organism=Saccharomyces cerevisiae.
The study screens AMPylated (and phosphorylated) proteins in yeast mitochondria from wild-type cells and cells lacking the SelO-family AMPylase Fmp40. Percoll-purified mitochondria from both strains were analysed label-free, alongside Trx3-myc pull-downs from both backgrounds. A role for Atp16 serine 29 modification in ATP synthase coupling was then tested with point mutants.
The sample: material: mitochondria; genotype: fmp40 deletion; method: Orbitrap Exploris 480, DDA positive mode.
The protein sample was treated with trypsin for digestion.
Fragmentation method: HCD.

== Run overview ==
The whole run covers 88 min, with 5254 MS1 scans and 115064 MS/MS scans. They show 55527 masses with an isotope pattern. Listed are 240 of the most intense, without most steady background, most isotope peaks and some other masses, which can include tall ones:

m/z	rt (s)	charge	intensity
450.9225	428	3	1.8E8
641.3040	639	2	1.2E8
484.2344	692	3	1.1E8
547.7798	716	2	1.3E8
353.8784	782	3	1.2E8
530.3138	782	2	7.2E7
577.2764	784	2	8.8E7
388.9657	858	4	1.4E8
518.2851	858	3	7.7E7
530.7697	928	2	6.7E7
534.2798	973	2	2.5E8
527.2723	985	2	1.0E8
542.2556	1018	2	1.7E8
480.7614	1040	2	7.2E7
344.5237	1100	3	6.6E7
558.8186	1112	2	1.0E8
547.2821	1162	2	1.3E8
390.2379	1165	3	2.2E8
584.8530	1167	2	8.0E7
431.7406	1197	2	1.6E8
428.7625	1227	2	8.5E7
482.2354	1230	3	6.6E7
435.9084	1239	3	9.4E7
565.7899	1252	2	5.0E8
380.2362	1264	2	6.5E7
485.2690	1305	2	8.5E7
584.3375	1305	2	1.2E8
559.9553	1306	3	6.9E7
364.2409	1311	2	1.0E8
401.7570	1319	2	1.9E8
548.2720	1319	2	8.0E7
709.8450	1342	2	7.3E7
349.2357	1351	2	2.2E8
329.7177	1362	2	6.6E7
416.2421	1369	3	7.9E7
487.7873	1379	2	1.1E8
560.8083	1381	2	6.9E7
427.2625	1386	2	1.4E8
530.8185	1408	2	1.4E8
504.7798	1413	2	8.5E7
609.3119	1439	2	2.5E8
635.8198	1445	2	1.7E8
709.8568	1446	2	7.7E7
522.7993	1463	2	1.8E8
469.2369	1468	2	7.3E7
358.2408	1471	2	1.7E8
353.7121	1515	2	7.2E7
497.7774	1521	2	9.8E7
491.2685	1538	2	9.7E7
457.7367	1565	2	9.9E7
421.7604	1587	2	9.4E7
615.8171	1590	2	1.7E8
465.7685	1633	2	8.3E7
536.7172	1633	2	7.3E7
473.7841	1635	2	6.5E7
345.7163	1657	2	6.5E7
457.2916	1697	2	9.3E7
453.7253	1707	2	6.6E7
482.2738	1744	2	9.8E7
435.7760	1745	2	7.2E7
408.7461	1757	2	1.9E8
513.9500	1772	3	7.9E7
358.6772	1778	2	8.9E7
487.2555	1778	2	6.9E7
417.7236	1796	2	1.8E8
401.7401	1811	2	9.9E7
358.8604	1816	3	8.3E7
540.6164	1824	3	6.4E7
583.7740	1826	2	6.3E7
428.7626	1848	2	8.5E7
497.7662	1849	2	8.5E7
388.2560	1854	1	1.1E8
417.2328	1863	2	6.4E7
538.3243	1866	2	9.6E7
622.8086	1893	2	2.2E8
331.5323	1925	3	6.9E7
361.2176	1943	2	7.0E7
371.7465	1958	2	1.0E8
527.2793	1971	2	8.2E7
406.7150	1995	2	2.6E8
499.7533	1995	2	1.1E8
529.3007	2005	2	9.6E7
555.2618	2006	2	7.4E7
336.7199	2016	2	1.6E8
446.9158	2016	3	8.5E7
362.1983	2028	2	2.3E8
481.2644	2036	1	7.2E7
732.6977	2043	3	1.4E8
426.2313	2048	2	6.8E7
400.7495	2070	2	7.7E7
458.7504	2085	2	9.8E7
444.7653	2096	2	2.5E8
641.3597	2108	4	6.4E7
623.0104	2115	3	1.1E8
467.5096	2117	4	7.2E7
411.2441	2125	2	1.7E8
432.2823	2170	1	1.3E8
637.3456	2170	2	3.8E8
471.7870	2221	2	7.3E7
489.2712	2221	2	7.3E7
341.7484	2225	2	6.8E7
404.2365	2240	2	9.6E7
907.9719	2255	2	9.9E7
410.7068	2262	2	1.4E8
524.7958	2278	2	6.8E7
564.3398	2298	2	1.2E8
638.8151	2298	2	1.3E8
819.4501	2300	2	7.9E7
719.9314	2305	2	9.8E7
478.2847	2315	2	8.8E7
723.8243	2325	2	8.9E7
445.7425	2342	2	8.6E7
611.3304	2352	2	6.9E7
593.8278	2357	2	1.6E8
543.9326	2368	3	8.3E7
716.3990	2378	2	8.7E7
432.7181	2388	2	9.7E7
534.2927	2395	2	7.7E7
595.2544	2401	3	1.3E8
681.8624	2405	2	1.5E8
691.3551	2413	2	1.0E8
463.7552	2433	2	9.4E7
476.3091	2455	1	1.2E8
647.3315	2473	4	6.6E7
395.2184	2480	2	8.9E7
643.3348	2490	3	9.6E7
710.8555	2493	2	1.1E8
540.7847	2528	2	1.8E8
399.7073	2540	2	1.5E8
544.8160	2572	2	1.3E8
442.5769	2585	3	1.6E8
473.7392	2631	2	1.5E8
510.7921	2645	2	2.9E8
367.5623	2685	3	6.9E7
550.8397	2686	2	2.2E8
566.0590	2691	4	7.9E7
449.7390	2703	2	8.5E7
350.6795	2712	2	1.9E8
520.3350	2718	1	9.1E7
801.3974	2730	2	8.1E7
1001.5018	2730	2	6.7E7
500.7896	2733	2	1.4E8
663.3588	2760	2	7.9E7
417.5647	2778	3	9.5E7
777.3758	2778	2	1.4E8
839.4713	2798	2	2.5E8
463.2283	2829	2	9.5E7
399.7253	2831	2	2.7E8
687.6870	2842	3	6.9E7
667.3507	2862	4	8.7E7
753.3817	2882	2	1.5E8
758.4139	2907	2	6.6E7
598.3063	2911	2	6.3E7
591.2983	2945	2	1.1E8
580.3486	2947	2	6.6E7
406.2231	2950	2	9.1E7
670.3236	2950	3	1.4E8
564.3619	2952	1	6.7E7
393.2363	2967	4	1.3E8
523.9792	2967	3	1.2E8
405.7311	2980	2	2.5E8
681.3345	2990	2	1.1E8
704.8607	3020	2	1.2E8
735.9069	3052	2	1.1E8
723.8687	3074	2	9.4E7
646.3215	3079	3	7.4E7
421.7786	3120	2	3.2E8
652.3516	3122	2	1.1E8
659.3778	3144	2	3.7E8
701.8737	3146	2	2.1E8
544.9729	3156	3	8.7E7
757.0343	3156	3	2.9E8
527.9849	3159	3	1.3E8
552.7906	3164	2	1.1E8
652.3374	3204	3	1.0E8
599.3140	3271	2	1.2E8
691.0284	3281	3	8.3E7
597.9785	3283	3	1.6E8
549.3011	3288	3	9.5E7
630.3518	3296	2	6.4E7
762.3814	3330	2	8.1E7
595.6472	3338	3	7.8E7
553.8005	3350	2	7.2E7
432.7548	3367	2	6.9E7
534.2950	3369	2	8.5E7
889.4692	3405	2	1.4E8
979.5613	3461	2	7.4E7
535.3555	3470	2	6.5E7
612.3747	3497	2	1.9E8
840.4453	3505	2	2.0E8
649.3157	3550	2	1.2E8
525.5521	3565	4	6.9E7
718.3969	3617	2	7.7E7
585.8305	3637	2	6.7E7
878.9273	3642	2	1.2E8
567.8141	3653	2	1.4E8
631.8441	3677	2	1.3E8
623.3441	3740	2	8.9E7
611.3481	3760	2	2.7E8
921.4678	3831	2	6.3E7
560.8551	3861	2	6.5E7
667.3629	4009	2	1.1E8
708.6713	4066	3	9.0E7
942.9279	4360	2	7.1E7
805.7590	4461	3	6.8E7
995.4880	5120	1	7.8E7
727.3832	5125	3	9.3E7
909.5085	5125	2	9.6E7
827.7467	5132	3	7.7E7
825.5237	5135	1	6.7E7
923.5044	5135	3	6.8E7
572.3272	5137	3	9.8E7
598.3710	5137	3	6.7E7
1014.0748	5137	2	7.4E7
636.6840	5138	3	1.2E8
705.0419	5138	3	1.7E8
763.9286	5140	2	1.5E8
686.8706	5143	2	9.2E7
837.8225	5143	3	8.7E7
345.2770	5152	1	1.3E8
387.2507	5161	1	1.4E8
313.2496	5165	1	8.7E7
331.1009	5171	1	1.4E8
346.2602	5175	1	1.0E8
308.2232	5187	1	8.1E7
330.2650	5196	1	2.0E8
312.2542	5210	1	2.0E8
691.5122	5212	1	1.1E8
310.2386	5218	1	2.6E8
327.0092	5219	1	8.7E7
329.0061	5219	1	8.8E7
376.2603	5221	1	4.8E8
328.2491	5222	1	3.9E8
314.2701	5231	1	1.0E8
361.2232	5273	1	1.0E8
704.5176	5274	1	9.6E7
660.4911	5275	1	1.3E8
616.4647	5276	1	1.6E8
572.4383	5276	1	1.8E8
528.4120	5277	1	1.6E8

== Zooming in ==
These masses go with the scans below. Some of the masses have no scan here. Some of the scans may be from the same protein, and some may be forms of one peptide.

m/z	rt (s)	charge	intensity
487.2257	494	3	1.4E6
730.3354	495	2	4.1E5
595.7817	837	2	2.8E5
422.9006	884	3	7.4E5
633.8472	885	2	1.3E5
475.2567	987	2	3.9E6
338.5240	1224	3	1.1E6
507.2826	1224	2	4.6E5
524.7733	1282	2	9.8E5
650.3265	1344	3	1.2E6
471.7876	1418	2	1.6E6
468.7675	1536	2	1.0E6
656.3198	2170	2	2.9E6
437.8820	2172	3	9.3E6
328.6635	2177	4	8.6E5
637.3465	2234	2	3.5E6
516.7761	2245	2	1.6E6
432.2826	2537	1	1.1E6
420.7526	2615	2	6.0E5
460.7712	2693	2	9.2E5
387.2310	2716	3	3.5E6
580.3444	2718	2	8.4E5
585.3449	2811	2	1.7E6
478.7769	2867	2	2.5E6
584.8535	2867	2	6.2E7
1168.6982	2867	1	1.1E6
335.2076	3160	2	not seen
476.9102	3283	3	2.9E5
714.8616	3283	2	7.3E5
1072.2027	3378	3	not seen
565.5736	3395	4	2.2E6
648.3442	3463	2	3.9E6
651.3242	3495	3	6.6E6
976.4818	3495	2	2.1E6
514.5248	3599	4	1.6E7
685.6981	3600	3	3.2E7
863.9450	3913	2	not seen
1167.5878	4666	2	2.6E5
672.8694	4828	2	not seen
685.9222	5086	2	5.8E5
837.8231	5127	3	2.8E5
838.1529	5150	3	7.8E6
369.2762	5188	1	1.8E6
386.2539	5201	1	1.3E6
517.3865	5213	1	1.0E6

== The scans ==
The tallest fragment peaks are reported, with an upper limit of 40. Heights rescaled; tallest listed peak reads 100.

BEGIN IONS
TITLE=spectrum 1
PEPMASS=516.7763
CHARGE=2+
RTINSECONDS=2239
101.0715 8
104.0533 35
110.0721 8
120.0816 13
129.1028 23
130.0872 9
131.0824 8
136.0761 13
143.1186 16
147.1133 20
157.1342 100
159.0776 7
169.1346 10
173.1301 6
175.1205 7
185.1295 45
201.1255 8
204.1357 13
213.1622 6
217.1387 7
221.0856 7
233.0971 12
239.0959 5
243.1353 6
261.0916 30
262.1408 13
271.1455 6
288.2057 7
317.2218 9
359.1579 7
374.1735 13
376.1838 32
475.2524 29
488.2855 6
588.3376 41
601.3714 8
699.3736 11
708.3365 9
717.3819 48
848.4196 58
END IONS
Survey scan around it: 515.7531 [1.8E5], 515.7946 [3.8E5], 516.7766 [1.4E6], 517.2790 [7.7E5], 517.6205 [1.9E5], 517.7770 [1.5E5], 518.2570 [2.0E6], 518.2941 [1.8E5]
Hits:
* ALMEIVNDK [99%]
From: Probable alcohol acetyltransferase (IMO32, P53219)
Fragment ions: 147.11: y1; 262.14: y2; 376.18: y3; 475.25: y4; 588.34: y5; 717.38: y6; 848.42: y7; 185.13: b2; 129.10: y1-H2O; 130.09: y1-NH3; 359.16: y3-NH3; 699.37: y6-H2O; 157.13: a2; 213.16: int(IV); 233.10: int(ME-CO); 243.14: int(EI); 261.09: int(ME); 374.17: int(LME); 104.05: Imm-M

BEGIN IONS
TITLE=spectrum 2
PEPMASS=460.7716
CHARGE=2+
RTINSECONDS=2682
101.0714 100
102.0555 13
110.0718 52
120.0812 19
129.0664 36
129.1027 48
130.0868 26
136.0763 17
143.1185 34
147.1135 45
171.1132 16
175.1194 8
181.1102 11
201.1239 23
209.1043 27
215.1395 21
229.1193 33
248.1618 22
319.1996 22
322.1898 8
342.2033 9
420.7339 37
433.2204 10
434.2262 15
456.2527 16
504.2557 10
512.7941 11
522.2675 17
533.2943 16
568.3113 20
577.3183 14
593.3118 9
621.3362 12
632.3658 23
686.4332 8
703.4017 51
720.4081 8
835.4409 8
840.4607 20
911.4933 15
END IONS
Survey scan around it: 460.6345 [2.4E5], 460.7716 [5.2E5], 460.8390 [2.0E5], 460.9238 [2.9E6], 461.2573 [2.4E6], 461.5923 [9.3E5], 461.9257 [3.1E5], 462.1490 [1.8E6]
Hits:
* VAM(ox)MLVLK [55%]
* VAMM(ox)LVLK [35%]
* anything else [10%]
The site of the modification is ambiguous.
From: Probable alcohol acetyltransferase (IMO32, P53219)
Fragment ions (top candidate): 147.11: y1; 171.11: b2; 129.10: y1-H2O; 130.09: y1-NH3; 143.12: a2
Probably co-isolated: GAVELAHAVVDATK, charge 3, m/z 460.92; its peaks: 129.07: b2; 248.16: y2; 319.20: y3; 434.23: y4; 533.29: y5; 632.37: y6; 703.40: y7; 840.46: y8; 911.49: y9

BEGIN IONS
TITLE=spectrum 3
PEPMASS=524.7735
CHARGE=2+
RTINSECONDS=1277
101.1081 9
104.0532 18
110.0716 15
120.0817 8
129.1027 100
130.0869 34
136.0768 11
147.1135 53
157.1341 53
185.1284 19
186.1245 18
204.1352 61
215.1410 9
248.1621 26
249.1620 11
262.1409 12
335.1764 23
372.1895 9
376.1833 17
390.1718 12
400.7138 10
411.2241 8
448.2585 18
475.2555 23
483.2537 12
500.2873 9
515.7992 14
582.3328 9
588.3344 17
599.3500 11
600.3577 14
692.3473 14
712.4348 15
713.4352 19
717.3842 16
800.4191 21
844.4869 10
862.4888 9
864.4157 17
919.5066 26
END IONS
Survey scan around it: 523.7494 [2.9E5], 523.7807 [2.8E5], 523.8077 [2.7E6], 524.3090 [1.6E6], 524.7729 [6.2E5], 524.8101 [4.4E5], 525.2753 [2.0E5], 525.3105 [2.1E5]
Compared with scan 1, this peptide measures about 15.99 Da heavier. Recurring here: scan 1's b2, y1, y2, y3, y4, y5 and y6. Shifted by that mass: scan 1's y7 to 864.42.
Hits:
* ALM(ox)EIVNDK [99%]
From: Probable alcohol acetyltransferase (IMO32, P53219)
Fragment ions: 147.11: y1; 262.14: y2; 376.18: y3; 475.26: y4; 588.33: y5; 717.38: y6; 864.42: y7; 185.13: b2; 129.10: y1-H2O; 130.09: y1-NH3; 800.42: y7-CH4SO; 157.13: a2; 390.17: int(LM(ox)E); 101.11: Imm-K; 104.05: Imm-M
Probably co-isolated: KGSNLVLMGK, charge 2, m/z 523.81; its peaks: 186.12: b2; 204.14: y2; 335.18: y3; 448.26: y4; 500.29: b5; 599.35: b6; 712.43: b7

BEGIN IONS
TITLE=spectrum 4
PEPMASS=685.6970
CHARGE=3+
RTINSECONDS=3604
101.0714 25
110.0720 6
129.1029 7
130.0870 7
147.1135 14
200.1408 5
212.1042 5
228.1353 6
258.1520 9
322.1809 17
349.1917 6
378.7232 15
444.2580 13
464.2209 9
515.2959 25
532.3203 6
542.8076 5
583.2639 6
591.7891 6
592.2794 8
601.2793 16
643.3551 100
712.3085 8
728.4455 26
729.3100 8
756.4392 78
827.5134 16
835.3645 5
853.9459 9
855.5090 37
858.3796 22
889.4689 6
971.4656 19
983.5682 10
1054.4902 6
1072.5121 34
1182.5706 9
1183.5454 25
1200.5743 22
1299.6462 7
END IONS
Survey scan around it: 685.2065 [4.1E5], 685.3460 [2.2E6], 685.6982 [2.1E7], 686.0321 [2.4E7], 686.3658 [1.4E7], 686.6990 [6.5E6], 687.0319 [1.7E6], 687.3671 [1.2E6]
Hits:
* RSTVAQLVQTLEQHDAMK [99%]
From: ATP synthase subunit alpha, mitochondrial (ATP1, P07251)
Fragment ions: 147.11: y1; 349.19: y3; 464.22: y4; 601.28: y5; 858.38: y7; 971.47: y8; 1072.51: y9; 1200.57: y10; 1299.65: y11; 444.26: b4; 515.30: b5; 258.15: b5²⁺; 643.36: b6; 322.18: b6²⁺; 756.44: b7; 378.72: b7²⁺; 855.51: b8; 983.57: b9; 542.81: b10²⁺; 853.95: b15²⁺; 889.47: b16²⁺; 129.10: y1-H2O; 130.09: y1-NH3; 583.26: y5-H2O; 712.31: y6-NH3; 1182.57: y10-H2O; 1183.55: y10-NH3; 591.79: y10-H2O²⁺; 592.28: y10-NH3²⁺; 728.45: a7; 827.51: a8; 200.14: int(VQ-CO); 228.14: int(VQ); 101.07: Imm-Q; 110.07: Imm-H

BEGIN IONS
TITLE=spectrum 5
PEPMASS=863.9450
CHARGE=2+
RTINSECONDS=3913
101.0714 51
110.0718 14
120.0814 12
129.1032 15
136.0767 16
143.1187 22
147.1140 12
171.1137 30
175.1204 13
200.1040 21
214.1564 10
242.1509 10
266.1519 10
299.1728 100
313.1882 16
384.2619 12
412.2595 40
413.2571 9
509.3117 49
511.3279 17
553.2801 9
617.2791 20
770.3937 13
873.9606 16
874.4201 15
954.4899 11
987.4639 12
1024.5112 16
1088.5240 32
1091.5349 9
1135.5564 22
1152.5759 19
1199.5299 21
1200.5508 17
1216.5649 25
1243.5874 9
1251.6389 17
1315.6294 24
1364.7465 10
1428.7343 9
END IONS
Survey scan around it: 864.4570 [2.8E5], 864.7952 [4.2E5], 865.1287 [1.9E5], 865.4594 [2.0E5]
Hits:
* VAQLVQTLEQHDAM(ox)K [99%]
From: ATP synthase subunit alpha, mitochondrial (ATP1, P07251)
Fragment ions: 147.11: y1; 617.28: y5; 987.46: y8; 1088.52: y9; 1216.56: y10; 1315.63: y11; 1428.73: y12; 171.11: b2; 299.17: b3; 412.26: b4; 511.33: b5; 129.10: y1-H2O; 553.28: y5-CH4SO; 1024.51: y9-CH4SO; 1152.58: y10-CH4SO; 1199.53: y10-NH3; 1251.64: y11-CH4SO; 770.39: y13-NH3²⁺; 143.12: a2; 384.26: a4; 200.10: int(AQ); 214.16: int(QL-CO); 242.15: int(QL); 313.19: int(AQL); 101.07: Imm-Q; 110.07: Imm-H

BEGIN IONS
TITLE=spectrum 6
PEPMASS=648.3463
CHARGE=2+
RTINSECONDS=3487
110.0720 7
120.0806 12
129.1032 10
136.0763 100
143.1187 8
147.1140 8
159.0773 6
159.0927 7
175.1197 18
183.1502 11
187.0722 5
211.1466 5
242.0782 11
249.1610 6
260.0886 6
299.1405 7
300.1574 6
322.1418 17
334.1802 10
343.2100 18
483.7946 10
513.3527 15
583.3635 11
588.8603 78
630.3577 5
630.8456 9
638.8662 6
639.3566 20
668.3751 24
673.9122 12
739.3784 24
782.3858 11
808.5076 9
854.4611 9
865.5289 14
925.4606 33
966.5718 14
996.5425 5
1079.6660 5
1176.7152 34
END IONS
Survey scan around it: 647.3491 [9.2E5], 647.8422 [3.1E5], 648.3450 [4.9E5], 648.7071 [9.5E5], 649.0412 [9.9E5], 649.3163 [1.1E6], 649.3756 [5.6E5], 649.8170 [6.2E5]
Hits:
* GEIAAWPLDPAR [99%]
From: Probable alcohol acetyltransferase (IMO32, P53219)
Fragment ions: 175.12: y1; 343.21: y3; 668.38: y6; 854.46: y7; 187.07: b2; 300.16: b3; 159.08: a2; 159.09: Imm-W
Probably co-isolated: TGYYLGIPLTGPKPLPTR, charge 3, m/z 648.71; its peaks: 322.14: b3; 583.36: y5; 808.51: y7; 865.53: y8; 966.57: y9; 1079.67: y10; 1176.72: y11

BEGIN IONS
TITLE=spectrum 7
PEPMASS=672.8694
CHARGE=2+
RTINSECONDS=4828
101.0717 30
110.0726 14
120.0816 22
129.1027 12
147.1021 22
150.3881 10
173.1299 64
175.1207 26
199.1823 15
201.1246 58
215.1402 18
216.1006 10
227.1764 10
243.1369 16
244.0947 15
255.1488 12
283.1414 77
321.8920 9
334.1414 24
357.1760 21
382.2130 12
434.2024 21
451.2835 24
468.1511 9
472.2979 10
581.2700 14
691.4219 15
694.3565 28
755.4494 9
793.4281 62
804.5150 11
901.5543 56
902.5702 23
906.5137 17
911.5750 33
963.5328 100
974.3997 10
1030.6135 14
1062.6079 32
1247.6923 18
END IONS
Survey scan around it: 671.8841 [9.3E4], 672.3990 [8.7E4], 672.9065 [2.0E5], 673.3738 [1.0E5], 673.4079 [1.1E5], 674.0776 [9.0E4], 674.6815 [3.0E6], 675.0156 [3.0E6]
Hits:
* PGQVGIVLFGSDR [99%]
From: ATP synthase subunit alpha, mitochondrial (ATP1, P07251)
Fragment ions: 175.12: y1; 434.20: y4; 581.27: y5; 694.36: y6; 793.43: y7; 906.51: y8; 963.53: y9; 1062.61: y10; 1247.69: y12; 283.14: b3; 382.21: b4; 255.15: a3; 101.07: Imm-Q; 120.08: Imm-F

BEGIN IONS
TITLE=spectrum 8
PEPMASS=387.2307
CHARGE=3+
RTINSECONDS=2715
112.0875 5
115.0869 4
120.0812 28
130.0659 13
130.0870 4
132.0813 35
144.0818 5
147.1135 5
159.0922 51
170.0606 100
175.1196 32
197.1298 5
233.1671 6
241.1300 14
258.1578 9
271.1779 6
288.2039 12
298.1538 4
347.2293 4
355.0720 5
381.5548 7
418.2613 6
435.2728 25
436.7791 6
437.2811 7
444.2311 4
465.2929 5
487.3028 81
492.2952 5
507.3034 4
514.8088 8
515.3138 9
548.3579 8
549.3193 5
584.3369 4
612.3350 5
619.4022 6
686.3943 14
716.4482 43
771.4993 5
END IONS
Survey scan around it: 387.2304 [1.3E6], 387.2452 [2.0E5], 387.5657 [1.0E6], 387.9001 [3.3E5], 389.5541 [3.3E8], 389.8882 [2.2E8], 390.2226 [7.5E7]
Hits:
* WTRPALFIR [99%]
From: Probable alcohol acetyltransferase (IMO32, P53219)
Fragment ions: 175.12: y1; 288.20: y2; 435.27: y3; 548.36: y4; 716.45: y6; 436.78: y7²⁺; 487.30: y8²⁺; 271.18: y2-NH3; 298.15: b5-NH3²⁺; 381.55: prec-NH3³⁺; 258.16: int(TR); 112.09: Imm-R-NH3; 120.08: Imm-F; 159.09: Imm-W

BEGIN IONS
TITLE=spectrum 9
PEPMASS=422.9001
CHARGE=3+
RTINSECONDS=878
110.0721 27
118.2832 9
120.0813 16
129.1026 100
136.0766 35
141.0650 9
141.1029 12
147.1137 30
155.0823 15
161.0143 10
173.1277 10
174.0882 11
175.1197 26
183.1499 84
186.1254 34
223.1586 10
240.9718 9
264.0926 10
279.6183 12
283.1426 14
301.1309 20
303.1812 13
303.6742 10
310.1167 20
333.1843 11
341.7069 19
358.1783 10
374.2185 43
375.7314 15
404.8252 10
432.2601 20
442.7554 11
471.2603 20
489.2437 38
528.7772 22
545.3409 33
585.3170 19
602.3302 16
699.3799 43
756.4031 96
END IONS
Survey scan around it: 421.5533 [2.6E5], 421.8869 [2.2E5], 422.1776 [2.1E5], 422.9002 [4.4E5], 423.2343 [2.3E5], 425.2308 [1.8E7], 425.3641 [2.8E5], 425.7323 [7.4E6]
Hits:
* PIDGKGPIDAAGR [99%]
From: ATP synthase subunit alpha, mitochondrial (ATP1, P07251)
Fragment ions: 175.12: y1; 303.18: y3; 374.22: y4; 489.24: y5; 602.33: y6; 699.38: y7; 756.40: y8; 442.76: y9²⁺; 471.26: y10²⁺; 528.78: y11²⁺; 585.32: y12²⁺; 333.18: b7²⁺; 183.15: a2; 155.08: int(GP); 186.13: int(GK)

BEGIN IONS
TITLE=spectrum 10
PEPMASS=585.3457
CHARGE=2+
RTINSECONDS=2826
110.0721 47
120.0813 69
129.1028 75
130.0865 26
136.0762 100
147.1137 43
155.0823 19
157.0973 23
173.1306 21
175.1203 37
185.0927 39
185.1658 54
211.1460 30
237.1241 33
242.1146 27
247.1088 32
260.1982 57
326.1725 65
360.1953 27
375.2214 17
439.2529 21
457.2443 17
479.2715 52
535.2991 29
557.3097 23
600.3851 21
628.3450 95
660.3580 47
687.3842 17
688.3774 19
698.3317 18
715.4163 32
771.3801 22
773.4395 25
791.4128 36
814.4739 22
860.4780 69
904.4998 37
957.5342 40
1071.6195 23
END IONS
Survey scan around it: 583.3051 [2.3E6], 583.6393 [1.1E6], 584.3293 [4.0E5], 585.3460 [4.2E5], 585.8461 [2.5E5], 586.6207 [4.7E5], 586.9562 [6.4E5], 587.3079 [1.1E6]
Hits:
* VLPSIGN(deam)EVLK [95%]
From: Prohibitin-1 (PHB1, P40961)
Fragment ions: 147.11: y1; 260.20: y2; 660.36: y6; 773.44: y7; 860.48: y8; 957.53: y9; 479.27: y9²⁺; 129.10: y1-H2O; 130.09: y1-NH3; 185.17: a2

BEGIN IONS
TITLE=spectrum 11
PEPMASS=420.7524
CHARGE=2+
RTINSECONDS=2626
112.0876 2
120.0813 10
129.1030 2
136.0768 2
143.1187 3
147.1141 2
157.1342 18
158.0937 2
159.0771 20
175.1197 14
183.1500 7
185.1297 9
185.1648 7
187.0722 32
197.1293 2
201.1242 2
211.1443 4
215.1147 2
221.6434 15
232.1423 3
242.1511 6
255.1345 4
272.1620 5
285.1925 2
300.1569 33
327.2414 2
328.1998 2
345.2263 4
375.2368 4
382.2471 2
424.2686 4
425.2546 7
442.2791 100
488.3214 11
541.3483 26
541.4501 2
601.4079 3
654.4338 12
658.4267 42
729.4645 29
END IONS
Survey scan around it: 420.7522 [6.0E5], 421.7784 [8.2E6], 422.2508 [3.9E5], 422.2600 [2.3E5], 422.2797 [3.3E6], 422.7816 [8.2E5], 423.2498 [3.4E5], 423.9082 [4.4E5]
Hits:
* DALVPIGR [99%]
From: ATP synthase subunit alpha, mitochondrial (ATP1, P07251)
Fragment ions: 175.12: y1; 232.14: y2; 345.23: y3; 442.28: y4; 221.64: y4²⁺; 541.35: y5; 654.43: y6; 187.07: b2; 300.16: b3; 158.09: y1-NH3; 215.11: y2-NH3; 328.20: y3-NH3; 424.27: y4-H2O; 425.25: y4-NH3; 159.08: a2; 272.16: a3; 157.13: int(AL-CO); 183.15: int(PI-CO); 185.13: int(AL); 197.13: int(VP); 211.14: int(PI); 112.09: Imm-R-NH3

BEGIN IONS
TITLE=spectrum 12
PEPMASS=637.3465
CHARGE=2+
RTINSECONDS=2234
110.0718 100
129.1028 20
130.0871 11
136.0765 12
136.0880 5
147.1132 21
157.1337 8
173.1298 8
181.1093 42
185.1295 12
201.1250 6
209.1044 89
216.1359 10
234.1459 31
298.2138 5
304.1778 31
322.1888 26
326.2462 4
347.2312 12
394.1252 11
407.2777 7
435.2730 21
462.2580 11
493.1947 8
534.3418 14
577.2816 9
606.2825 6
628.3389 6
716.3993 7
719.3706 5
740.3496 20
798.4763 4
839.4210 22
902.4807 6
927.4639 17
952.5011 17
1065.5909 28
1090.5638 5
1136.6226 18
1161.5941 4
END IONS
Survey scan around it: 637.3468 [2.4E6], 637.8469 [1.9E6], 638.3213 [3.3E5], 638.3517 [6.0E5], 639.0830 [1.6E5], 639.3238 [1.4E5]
Hits:
* HALIVYDDLSK [99%]
From: ATP synthase subunit alpha, mitochondrial (ATP1, P07251)
Fragment ions: 147.11: y1; 234.15: y2; 347.23: y3; 462.26: y4; 577.28: y5; 740.35: y6; 839.42: y7; 952.50: y8; 1065.59: y9; 1136.62: y10; 209.10: b2; 322.19: b3; 435.27: b4; 534.34: b5; 927.46: b8; 129.10: y1-H2O; 130.09: y1-NH3; 216.14: y2-H2O; 304.18: b3-H2O; 181.11: a2; 407.28: a4; 628.34: prec-H2O²⁺; 157.13: int(AL-CO); 173.13: int(LS-CO); 185.13: int(AL); 201.13: int(LS); 298.21: int(ALI); 326.25: int(LIV); 394.13: int(YDD); 493.19: int(VYDD); 110.07: Imm-H; 136.08: Imm-Y

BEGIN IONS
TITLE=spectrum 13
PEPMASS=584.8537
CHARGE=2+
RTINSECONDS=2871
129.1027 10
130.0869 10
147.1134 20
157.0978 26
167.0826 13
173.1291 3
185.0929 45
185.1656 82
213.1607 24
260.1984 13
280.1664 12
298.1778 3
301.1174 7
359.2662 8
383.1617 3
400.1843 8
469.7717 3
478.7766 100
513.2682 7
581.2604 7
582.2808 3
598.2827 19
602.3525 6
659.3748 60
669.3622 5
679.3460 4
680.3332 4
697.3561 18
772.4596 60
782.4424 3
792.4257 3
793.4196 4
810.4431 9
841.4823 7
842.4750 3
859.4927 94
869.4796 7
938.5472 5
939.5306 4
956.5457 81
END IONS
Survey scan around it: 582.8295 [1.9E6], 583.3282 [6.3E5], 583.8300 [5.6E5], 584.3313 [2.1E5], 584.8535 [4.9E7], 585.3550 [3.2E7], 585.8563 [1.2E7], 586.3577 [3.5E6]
Compared with scan 10, the neutral mass is about 0.98 Da lighter. Shared peaks include that scan's y1 and y2. Moved by the same mass, divided by the ion's charge: that scan's y6 to 659.37, y7 to 772.46, y8 to 859.49, y9 to 956.55, y9²⁺ to 478.78.
Hits:
* VLPSIGNEVLK [99%]
From: Prohibitin-1 (PHB1, P40961)
Fragment ions: 147.11: y1; 260.20: y2; 359.27: y3; 602.35: y5; 659.37: y6; 772.46: y7; 859.49: y8; 956.55: y9; 478.78: y9²⁺; 213.16: b2; 810.44: b8; 129.10: y1-H2O; 130.09: y1-NH3; 841.48: y8-H2O; 469.77: y9-H2O²⁺; 792.43: b8-H2O; 793.42: b8-NH3; 185.17: a2; 782.44: a8; 157.10: int(PS-CO); 167.08: int(PS-H2O); 185.09: int(PS); 280.17: int(LPS-H2O); 298.18: int(LPS); 301.12: int(GNE); 400.18: int(GNEV); 598.28: int(PSIGNE)

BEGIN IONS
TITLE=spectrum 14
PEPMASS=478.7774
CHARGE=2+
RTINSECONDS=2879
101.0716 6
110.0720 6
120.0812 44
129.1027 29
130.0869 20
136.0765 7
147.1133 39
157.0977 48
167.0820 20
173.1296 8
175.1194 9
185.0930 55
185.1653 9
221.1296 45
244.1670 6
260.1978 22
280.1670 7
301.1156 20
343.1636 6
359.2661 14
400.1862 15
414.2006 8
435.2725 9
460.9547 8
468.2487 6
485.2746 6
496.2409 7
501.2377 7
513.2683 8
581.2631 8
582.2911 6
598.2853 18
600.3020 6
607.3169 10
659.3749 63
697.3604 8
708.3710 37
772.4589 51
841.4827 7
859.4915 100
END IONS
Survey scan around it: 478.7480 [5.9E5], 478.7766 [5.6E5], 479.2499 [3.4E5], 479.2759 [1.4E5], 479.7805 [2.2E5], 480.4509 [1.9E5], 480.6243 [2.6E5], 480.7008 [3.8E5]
Relative to scan 13, this peptide measures about 212.15 Da lighter. The two peak together, so the shorter may have broken off the longer in the ion source. The peaks in common include scan 13's y1, y2, y3, y6, y7 and y8. Shifted by that mass: that scan's b8 to 598.29 (b6 here).
Hits:
* PSIGNEVLK [99%]
From: Prohibitin-1 (PHB1, P40961)
Fragment ions: 147.11: y1; 260.20: y2; 359.27: y3; 659.37: y6; 772.46: y7; 859.49: y8; 185.09: b2; 598.29: b6; 697.36: b7; 129.10: y1-H2O; 130.09: y1-NH3; 841.48: y8-H2O; 167.08: b2-H2O; 280.17: b3-H2O; 581.26: b6-NH3; 157.10: a2; 301.12: int(GNE); 343.16: int(NEV); 400.19: int(GNEV); 414.20: int(IGNE)

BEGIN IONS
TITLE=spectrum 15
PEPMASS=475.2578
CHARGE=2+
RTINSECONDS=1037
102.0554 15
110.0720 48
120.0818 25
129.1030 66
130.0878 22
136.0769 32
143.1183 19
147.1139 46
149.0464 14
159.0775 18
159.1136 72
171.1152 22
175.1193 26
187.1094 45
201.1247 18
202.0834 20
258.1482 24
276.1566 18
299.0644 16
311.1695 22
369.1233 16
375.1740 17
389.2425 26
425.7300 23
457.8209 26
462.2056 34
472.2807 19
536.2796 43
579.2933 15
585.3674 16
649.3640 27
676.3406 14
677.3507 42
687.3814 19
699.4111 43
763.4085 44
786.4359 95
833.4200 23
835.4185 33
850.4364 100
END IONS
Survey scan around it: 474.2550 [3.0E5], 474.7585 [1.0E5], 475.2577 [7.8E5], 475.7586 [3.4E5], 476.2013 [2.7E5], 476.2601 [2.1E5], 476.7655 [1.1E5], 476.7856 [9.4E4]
Hits:
* VSNIM(ox)IEK [99%]
From: Uncharacterized protein YGL041W-A, mitochondrial (YGL041W-A, P0C5N3)
Fragment ions: 147.11: y1; 276.16: y2; 389.24: y3; 536.28: y4; 649.36: y5; 763.41: y6; 850.44: y7; 187.11: b2; 129.10: y1-H2O; 130.09: y1-NH3; 258.15: y2-H2O; 472.28: y4-CH4SO; 585.37: y5-CH4SO; 699.41: y6-CH4SO; 833.42: y7-NH3; 159.11: a2; 375.17: int(NIM(ox)); 462.21: int(SNIM(ox)); 102.06: Imm-E

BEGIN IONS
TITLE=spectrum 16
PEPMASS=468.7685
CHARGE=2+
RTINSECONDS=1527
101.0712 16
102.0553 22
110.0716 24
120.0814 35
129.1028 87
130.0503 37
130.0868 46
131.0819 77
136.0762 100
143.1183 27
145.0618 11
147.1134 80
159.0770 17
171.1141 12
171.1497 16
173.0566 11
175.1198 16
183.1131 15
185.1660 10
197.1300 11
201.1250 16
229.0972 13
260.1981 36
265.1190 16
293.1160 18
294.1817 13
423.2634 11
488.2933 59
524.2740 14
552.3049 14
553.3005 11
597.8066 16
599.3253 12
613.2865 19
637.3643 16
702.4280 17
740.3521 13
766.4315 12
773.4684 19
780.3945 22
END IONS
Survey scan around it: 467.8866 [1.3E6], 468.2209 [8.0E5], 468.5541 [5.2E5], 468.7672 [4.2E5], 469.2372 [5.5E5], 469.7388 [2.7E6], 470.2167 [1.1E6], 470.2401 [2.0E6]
Hits:
* VAM(ox)M(ox)LVLK [90%]
From: Probable alcohol acetyltransferase (IMO32, P53219)
Fragment ions: 147.11: y1; 260.20: y2; 766.43: y6; 171.11: b2; 129.10: y1-H2O; 130.09: y1-NH3; 143.12: a2

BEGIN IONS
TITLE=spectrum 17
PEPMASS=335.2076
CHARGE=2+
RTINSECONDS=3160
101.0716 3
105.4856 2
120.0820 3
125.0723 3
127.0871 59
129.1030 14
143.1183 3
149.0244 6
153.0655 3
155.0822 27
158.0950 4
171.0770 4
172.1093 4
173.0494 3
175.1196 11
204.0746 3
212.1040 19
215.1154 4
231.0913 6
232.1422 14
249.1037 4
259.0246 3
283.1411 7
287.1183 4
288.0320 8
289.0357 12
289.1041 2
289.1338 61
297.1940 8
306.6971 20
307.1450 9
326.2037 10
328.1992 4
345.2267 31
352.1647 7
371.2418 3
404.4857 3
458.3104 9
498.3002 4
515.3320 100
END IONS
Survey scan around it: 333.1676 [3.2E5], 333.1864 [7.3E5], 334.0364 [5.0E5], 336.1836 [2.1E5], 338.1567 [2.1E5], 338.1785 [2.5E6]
Hits:
* GPGLLGR [99%]
From: ATP synthase subunit alpha, mitochondrial (ATP1, P07251)
Fragment ions: 175.12: y1; 232.14: y2; 345.23: y3; 458.31: y4; 515.33: y5; 306.70: y6²⁺; 155.08: b2; 212.10: b3; 158.10: y1-NH3; 215.12: y2-NH3; 328.20: y3-NH3; 127.09: a2; 326.20: prec-H2O²⁺

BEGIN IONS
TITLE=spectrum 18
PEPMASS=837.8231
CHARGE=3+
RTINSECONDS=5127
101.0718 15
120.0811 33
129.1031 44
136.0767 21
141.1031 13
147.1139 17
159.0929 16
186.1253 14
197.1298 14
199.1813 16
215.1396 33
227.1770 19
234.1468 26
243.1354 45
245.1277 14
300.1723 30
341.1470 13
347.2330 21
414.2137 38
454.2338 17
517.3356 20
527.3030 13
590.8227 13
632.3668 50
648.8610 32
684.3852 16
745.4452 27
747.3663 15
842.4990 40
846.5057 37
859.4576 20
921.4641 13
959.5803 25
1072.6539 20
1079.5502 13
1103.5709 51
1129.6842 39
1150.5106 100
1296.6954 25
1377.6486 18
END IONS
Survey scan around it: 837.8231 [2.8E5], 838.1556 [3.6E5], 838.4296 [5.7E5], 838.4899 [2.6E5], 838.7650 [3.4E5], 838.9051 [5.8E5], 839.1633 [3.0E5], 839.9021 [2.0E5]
Hits:
* GKPNSTVLATTAGALGLLTLDGIISK [90%]
From: Mitochondrial outer membrane protein OM14 (OM14, P38325)
Fragment ions: 147.11: y1; 234.15: y2; 347.23: y3; 517.34: y5; 632.37: y6; 745.45: y7; 846.51: y8; 959.58: y9; 1072.65: y10; 1129.68: y11; 186.13: b2; 684.39: b7; 129.10: y1-H2O; 590.82: b13-H2O²⁺

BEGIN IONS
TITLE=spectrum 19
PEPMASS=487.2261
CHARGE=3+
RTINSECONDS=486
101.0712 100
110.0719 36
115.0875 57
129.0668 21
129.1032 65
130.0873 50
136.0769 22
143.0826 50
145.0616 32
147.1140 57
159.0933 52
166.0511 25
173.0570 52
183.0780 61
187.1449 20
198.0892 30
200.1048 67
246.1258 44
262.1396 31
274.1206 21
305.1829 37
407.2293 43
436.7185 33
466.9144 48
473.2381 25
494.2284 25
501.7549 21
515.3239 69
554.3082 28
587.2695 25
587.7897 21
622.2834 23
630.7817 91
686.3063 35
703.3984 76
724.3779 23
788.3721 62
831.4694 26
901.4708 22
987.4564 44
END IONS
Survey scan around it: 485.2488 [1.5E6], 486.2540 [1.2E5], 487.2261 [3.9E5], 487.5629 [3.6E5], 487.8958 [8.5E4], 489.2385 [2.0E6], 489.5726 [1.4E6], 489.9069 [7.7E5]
Hits:
* AQSWDDRQPNDK [99%]
From: Uncharacterized protein YGL041W-A, mitochondrial (YGL041W-A, P0C5N3)
Fragment ions: 147.11: y1; 262.14: y2; 473.24: y4; 436.72: y7²⁺; 987.46: y8; 494.23: y8²⁺; 587.27: y9²⁺; 630.78: y10²⁺; 200.10: b2; 129.10: y1-H2O; 130.09: y1-NH3; 622.28: y10-NH3²⁺; 686.31: y11-NH3²⁺; 183.08: b2-NH3; 101.07: Imm-Q; 159.09: Imm-W

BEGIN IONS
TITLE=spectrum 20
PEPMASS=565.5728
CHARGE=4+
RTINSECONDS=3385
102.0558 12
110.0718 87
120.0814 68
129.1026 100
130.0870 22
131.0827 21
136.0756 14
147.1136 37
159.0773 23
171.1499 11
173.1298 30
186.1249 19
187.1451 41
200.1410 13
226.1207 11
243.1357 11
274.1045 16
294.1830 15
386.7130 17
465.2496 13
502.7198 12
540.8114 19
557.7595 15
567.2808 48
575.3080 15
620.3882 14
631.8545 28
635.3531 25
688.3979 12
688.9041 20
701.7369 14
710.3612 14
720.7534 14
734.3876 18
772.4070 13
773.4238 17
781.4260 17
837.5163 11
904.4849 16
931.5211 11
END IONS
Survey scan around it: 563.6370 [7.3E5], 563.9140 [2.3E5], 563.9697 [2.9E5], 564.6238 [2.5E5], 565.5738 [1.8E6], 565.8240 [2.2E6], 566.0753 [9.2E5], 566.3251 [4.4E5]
Hits:
* TGDEGKPRPPIIILHGLFGNK [90%]
From: Probable alcohol acetyltransferase (IMO32, P53219)
Fragment ions: 147.11: y1; 131.08: y2²⁺; 465.25: y4; 635.35: y6; 772.41: y7; 386.71: y7²⁺; 159.08: b2; 274.10: b3; 129.10: y1-H2O; 130.09: y1-NH3; 102.06: Imm-E; 110.07: Imm-H; 120.08: Imm-F

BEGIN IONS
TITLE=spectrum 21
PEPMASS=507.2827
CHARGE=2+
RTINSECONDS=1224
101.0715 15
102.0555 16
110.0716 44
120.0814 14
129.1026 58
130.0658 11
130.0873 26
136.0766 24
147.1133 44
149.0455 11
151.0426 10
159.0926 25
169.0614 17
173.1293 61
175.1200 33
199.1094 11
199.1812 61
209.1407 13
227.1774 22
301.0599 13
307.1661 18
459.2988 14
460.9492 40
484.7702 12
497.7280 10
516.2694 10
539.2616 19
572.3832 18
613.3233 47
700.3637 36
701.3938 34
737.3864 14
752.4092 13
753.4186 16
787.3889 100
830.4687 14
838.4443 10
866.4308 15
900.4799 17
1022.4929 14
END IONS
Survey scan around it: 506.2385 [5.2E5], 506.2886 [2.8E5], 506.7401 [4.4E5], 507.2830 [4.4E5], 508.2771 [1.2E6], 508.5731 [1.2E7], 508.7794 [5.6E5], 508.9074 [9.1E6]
Hits:
* LLSSPGFHR [99%]
From: MIOREX complex component 7 (MRX7, P53869)
Fragment ions: 175.12: y1; 516.27: y4; 613.32: y5; 307.17: y5²⁺; 700.36: y6; 787.39: y7; 900.48: y8; 227.18: b2; 199.18: a2; 110.07: Imm-H; 120.08: Imm-F

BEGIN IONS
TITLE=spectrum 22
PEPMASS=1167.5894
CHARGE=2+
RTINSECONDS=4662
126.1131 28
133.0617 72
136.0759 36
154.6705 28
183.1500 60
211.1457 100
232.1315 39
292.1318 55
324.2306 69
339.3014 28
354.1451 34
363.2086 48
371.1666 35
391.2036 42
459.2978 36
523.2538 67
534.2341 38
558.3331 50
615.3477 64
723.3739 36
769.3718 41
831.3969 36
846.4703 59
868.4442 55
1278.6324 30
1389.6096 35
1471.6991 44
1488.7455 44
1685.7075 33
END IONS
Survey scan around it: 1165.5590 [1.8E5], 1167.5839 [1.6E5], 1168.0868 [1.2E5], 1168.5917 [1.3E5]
Hits:
* QNQYSPLATEEQVPLIYAGVN [90%]
From: ATP synthase subunit alpha, mitochondrial (ATP1, P07251)
Fragment ions: 133.06: y1; 232.13: y2; 523.25: y5; 846.47: y8; 371.17: b3; 534.23: b4; 831.40: b7; 1389.61: b12; 354.15: b3-NH3; 1471.70: b13-NH3; 292.13: int(YAG); 324.23: int(PLI); 558.33: int(PLIYA); 615.35: int(PLIYAG); 136.08: Imm-Y

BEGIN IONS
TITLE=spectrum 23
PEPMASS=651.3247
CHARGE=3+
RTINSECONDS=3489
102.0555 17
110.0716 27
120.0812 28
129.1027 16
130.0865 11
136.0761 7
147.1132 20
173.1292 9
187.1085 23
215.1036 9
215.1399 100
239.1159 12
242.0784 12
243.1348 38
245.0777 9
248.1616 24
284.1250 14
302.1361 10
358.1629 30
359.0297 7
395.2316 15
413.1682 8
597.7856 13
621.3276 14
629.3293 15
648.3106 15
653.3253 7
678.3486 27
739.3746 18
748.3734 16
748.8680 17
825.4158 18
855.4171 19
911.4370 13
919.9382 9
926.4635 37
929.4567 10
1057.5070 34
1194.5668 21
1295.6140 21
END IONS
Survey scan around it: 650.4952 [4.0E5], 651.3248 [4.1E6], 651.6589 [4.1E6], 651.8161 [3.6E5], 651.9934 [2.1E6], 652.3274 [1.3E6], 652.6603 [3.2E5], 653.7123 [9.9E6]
Hits:
* LEDVSITHMTFGPEFTK [99%]
From: Prohibitin-1 (PHB1, P40961)
Fragment ions: 147.11: y1; 248.16: y2; 395.23: y3; 621.33: y5; 678.35: y6; 825.42: y7; 926.46: y8; 1057.51: y9; 1194.57: y10; 597.79: y10²⁺; 1295.61: y11; 648.31: y11²⁺; 748.37: y13²⁺; 855.42: y15²⁺; 919.94: y16²⁺; 243.13: b2; 358.16: b3; 129.10: y1-H2O; 130.09: y1-NH3; 215.14: a2; 187.11: int(VS); 215.10: int(DV); 239.12: int(TH); 245.08: int(ED); 284.13: int(GPE); 302.14: int(DVS); 102.06: Imm-E; 110.07: Imm-H; 120.08: Imm-F

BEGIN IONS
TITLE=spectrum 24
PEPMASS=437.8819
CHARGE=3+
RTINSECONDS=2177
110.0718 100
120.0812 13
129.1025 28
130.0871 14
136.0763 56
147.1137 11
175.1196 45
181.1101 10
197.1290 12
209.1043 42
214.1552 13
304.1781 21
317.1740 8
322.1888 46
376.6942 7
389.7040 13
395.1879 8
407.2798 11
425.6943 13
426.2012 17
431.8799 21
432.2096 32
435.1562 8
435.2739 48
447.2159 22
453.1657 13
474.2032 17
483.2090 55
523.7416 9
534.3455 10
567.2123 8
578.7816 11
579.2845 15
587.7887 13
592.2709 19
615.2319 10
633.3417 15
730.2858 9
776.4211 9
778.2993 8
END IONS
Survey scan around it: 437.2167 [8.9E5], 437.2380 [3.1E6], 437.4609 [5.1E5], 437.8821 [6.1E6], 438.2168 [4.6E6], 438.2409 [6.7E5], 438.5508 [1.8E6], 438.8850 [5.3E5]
Relative to scan 12, this peptide measures about 37.95 Da heavier. Shared peaks include that scan's b2, b3, b4, b5 and y1. Moved by the same mass: that scan's y5 to 615.23, y6 to 778.30.
Hits:
* HALIVYDDLSK with a calcium ion in place of two protons (+37.947 Da); the site is not settled [90%]
From: ATP synthase subunit alpha, mitochondrial (ATP1, P07251)
Fragment ions: 147.11: y1; 615.23: y5; 778.30: y6; 587.79: y10²⁺; 209.10: b2; 322.19: b3; 435.27: b4; 534.35: b5; 483.21: b8²⁺; 129.10: y1-H2O; 130.09: y1-NH3; 578.78: y10-H2O²⁺; 304.18: b3-H2O; 474.20: b8-H2O²⁺; 181.11: a2; 407.28: a4; 431.88: prec-H2O³⁺; 432.21: prec-NH3³⁺; 110.07: Imm-H; 136.08: Imm-Y; 579.28: y10-H2O²⁺+i

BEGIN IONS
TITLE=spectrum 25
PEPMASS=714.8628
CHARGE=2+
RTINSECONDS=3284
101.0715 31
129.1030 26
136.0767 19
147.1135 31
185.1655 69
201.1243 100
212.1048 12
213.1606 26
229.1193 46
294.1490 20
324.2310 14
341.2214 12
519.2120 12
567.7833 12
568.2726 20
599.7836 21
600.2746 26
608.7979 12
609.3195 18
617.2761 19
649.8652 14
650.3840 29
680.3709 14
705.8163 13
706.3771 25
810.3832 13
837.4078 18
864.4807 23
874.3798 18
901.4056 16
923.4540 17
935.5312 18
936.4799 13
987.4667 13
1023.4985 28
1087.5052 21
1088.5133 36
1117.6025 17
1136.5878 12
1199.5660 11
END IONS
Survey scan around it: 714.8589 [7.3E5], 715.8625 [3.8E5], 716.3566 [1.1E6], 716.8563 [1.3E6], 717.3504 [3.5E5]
Against scan 5, the neutral mass is about 298.16 Da lighter. Recurring here: that scan's y1, y5, y8 and y9. Shifted by that mass: that scan's b5 to 213.16 (b2 here).
Hits:
* LVQTLEQHDAM(ox)K [99%]
From: ATP synthase subunit alpha, mitochondrial (ATP1, P07251)
Fragment ions: 147.11: y1; 294.15: y2; 617.28: y5; 874.38: y7; 987.47: y8; 1088.51: y9; 213.16: b2; 341.22: b3; 129.10: y1-H2O; 810.38: y7-CH4SO; 599.78: y10-H2O²⁺; 600.27: y10-NH3²⁺; 185.17: a2; 101.07: Imm-Q

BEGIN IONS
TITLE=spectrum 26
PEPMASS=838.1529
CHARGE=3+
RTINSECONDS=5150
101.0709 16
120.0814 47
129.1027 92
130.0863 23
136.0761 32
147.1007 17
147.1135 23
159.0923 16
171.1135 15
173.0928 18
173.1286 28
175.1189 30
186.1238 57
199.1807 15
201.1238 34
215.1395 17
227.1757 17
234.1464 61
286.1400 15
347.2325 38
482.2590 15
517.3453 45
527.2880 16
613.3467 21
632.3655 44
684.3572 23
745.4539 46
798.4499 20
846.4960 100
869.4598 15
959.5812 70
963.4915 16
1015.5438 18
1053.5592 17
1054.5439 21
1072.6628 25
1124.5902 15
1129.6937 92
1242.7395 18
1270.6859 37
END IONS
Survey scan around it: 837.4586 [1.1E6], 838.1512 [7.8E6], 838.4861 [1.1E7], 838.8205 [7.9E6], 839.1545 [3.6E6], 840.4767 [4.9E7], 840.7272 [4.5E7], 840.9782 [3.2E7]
Compared with scan 18, this peptide measures about 0.99 Da heavier. Shared peaks include that scan's y3, y5, y6, y7, y8, y9, y10 and y11.
Hits:
* GKPN(deam)STVLATTAGALGLLTLDGIISK [90%]
From: Mitochondrial outer membrane protein OM14 (OM14, P38325)
Fragment ions: 147.11: y1; 234.15: y2; 347.23: y3; 517.35: y5; 632.37: y6; 745.45: y7; 846.50: y8; 959.58: y9; 1072.66: y10; 1129.69: y11; 186.12: b2; 798.45: b8; 869.46: b9; 1270.69: b14; 129.10: y1-H2O; 130.09: y1-NH3; 1053.56: b11-H2O; 1054.54: b11-NH3; 527.29: b11-H2O²⁺; 1124.59: b12-H2O; 171.11: int(LG); 173.09: int(AT); 173.13: int(TV-CO); 199.18: int(LL-CO); 201.12: int(TV); 215.14: int(LT); 227.18: int(LL); 286.14: int(LDG)

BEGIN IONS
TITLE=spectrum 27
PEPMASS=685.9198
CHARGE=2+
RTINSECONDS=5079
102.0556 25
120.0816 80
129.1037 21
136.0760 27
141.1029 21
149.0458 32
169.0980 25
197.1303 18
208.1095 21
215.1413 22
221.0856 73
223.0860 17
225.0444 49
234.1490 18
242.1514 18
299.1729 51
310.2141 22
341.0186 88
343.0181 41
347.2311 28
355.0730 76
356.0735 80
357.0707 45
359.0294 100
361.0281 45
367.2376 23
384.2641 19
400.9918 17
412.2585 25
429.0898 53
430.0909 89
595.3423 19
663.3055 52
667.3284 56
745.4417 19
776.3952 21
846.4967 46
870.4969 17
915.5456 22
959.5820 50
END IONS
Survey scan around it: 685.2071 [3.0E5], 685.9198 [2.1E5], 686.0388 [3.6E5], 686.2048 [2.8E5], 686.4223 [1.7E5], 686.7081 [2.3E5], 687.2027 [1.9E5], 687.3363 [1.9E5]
Compared with scan 18, this peptide measures about 1140.62 Da lighter. Shared peaks include scan 18's y2, y3, y8 and y9.
Hits:
* GALGLLTLDGIISK [99%]
From: Mitochondrial outer membrane protein OM14 (OM14, P38325)
Fragment ions: 234.15: y2; 347.23: y3; 846.50: y8; 959.58: y9; 242.15: b3; 299.17: b4; 412.26: b5; 129.10: y1-H2O; 384.26: a5

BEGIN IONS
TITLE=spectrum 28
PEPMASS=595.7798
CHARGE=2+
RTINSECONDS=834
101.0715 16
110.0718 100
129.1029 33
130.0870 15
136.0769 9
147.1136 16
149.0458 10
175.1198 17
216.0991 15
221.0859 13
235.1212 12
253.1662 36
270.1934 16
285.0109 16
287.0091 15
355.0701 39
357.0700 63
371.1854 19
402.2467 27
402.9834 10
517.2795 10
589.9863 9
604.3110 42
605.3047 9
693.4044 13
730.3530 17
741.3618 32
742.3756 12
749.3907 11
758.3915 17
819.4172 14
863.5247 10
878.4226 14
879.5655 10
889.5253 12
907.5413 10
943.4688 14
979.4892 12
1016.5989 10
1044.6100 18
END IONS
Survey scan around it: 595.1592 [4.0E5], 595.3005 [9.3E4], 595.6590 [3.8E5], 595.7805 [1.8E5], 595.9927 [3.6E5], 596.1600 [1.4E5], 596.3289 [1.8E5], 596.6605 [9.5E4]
Hits:
* NEQLDSEVEK [35%]
* anything else [65%]
From: Tropomyosin-2 (TPM2, P40414), if the peptide is right
Fragment ions: 147.11: y1; 819.42: y7; 129.10: y1-H2O; 130.09: y1-NH3; 216.10: a2; 101.07: Imm-Q

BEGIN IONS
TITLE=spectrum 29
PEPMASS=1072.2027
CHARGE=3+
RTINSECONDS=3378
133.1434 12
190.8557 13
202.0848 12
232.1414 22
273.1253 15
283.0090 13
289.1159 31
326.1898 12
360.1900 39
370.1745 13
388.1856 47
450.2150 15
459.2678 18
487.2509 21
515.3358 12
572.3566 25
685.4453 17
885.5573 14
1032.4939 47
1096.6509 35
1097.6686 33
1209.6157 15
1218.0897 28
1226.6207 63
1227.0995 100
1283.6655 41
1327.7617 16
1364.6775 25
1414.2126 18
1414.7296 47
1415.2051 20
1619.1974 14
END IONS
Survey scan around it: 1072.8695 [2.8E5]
Hits:
* SSNVVYLPSQHSGGGNSESSGSPNSLLLNIGR [90%]
From: Prohibitin-1 (PHB1, P40961)
Fragment ions: 232.14: y2; 459.27: y4; 572.36: y5; 685.45: y6; 885.56: y8; 1096.65: y10; 1364.68: y27²⁺; 1414.21: y28²⁺; 289.12: b3; 388.19: b4; 487.25: b5; 1218.09: y25-NH3²⁺; 370.17: b4-H2O; 360.19: a4; 202.08: int(SGG); 450.22: int(PSQH)

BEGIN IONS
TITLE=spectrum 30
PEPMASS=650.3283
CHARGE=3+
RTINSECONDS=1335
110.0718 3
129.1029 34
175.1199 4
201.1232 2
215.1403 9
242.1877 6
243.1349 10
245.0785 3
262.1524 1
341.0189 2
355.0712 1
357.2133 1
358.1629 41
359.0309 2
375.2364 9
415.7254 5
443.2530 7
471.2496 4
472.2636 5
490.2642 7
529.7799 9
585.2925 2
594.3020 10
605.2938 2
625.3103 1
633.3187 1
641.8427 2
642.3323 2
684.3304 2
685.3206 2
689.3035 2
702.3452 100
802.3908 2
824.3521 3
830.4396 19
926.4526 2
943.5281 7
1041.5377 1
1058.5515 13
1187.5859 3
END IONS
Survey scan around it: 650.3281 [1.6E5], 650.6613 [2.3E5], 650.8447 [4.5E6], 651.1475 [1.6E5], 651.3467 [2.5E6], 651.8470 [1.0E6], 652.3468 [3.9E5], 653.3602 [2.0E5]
Hits:
* HELNTN(deam)GGPIIIGHSM(ox)GGK [50%]
* HELN(deam)TNGGPIIIGHSM(ox)GGK [10%]
* anything else [40%]
The site of the modification is ambiguous.
From: Probable alcohol acetyltransferase (IMO32, P53219), if the peptide is right
Fragment ions (top candidate): 689.30: y7; 802.39: y8; 824.35: b8; 129.10: y1-H2O; 110.07: Imm-H

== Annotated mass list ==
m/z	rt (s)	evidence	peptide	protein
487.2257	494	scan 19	AQSWDDRQPNDK	YGL041W-A
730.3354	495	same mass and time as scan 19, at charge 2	AQSWDDRQPNDK	YGL041W-A
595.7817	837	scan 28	NEQLDSEVEK (only a guess)	TPM2, if the peptide is right
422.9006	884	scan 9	PIDGKGPIDAAGR	ATP1
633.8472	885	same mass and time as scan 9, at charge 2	PIDGKGPIDAAGR	ATP1
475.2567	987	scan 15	VSNIM(ox)IEK	YGL041W-A
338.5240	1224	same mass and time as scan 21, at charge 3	LLSSPGFHR	MRX7
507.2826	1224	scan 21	LLSSPGFHR	MRX7
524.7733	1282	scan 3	ALM(ox)EIVNDK	IMO32
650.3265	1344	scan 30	HELNTN(deam)GGPIIIGHSM(ox)GGK (only a guess)	IMO32, if the peptide is right
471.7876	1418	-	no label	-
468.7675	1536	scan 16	VAM(ox)M(ox)LVLK	IMO32
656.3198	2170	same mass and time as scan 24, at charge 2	HALIVYDDLSK with a calcium ion in place of two protons (+37.947 Da); the site is not settled	ATP1
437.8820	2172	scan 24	HALIVYDDLSK with a calcium ion in place of two protons (+37.947 Da); the site is not settled	ATP1
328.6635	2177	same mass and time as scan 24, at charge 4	HALIVYDDLSK plus a calcium ion in place of two protons (+37.947 Da), site not determined	ATP1
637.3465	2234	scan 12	HALIVYDDLSK	ATP1
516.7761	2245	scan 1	ALMEIVNDK	IMO32
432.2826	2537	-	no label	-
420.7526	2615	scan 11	DALVPIGR	ATP1
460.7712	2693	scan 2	VAM(ox)MLVLK (site uncertain)	IMO32
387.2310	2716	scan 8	WTRPALFIR	IMO32
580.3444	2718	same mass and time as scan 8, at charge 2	WTRPALFIR	IMO32
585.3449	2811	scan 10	VLPSIGN(deam)EVLK	PHB1
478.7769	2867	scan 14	PSIGNEVLK	PHB1
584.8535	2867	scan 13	VLPSIGNEVLK	PHB1
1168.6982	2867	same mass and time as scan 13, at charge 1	VLPSIGNEVLK	PHB1
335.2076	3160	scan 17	GPGLLGR	ATP1
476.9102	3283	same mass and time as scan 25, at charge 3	LVQTLEQHDAM(ox)K	ATP1
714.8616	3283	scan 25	LVQTLEQHDAM(ox)K	ATP1
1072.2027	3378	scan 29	SSNVVYLPSQHSGGGNSESSGSPNSLLLNIGR	PHB1
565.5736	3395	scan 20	TGDEGKPRPPIIILHGLFGNK	IMO32
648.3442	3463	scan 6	GEIAAWPLDPAR	IMO32
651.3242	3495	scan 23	LEDVSITHMTFGPEFTK	PHB1
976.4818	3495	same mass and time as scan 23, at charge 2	LEDVSITHMTFGPEFTK	PHB1
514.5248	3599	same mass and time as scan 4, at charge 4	RSTVAQLVQTLEQHDAMK	ATP1
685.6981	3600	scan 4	RSTVAQLVQTLEQHDAMK	ATP1
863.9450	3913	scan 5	VAQLVQTLEQHDAM(ox)K	ATP1
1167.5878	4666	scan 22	QNQYSPLATEEQVPLIYAGVN	ATP1
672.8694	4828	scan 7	PGQVGIVLFGSDR	ATP1
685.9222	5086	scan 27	GALGLLTLDGIISK	OM14
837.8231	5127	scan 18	GKPNSTVLATTAGALGLLTLDGIISK	OM14
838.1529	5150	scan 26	GKPN(deam)STVLATTAGALGLLTLDGIISK	OM14
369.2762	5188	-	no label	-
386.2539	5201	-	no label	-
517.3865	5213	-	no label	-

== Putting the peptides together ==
- Scans 1, 2, 3, 6, 8, 16 and 20: 5 peptides of Probable alcohol acetyltransferase (IMO32, P53219). These scans cover residues 67-87, 157-164, 194-202, 266-277 and 280-288 of its 342 residues. Scan 30 may belong here too.
- Scans 4, 5, 7, 9, 11, 12, 17, 22, 24 and 25: 9 peptides of ATP synthase subunit alpha, mitochondrial (ATP1, P07251). These scans cover residues 105-117, 137-143, 151-163, 191-198, 247-264, 300-310 and 467-487 of its 545 residues.
- Scans 10, 13, 14, 23 and 29: 4 peptides of Prohibitin-1 (PHB1, P40961). These scans cover residues 120-130, 167-183 and 256-287 of its 287 residues.
- Scans 15 and 19: 2 peptides of Uncharacterized protein YGL041W-A, mitochondrial (YGL041W-A, P0C5N3). These scans cover residues 43-54 and 81-88 of its 154 residues.
- Scans 18, 26 and 27: 2 peptides of Mitochondrial outer membrane protein OM14 (OM14, P38325). These scans cover residues 100-125 of its 134 residues.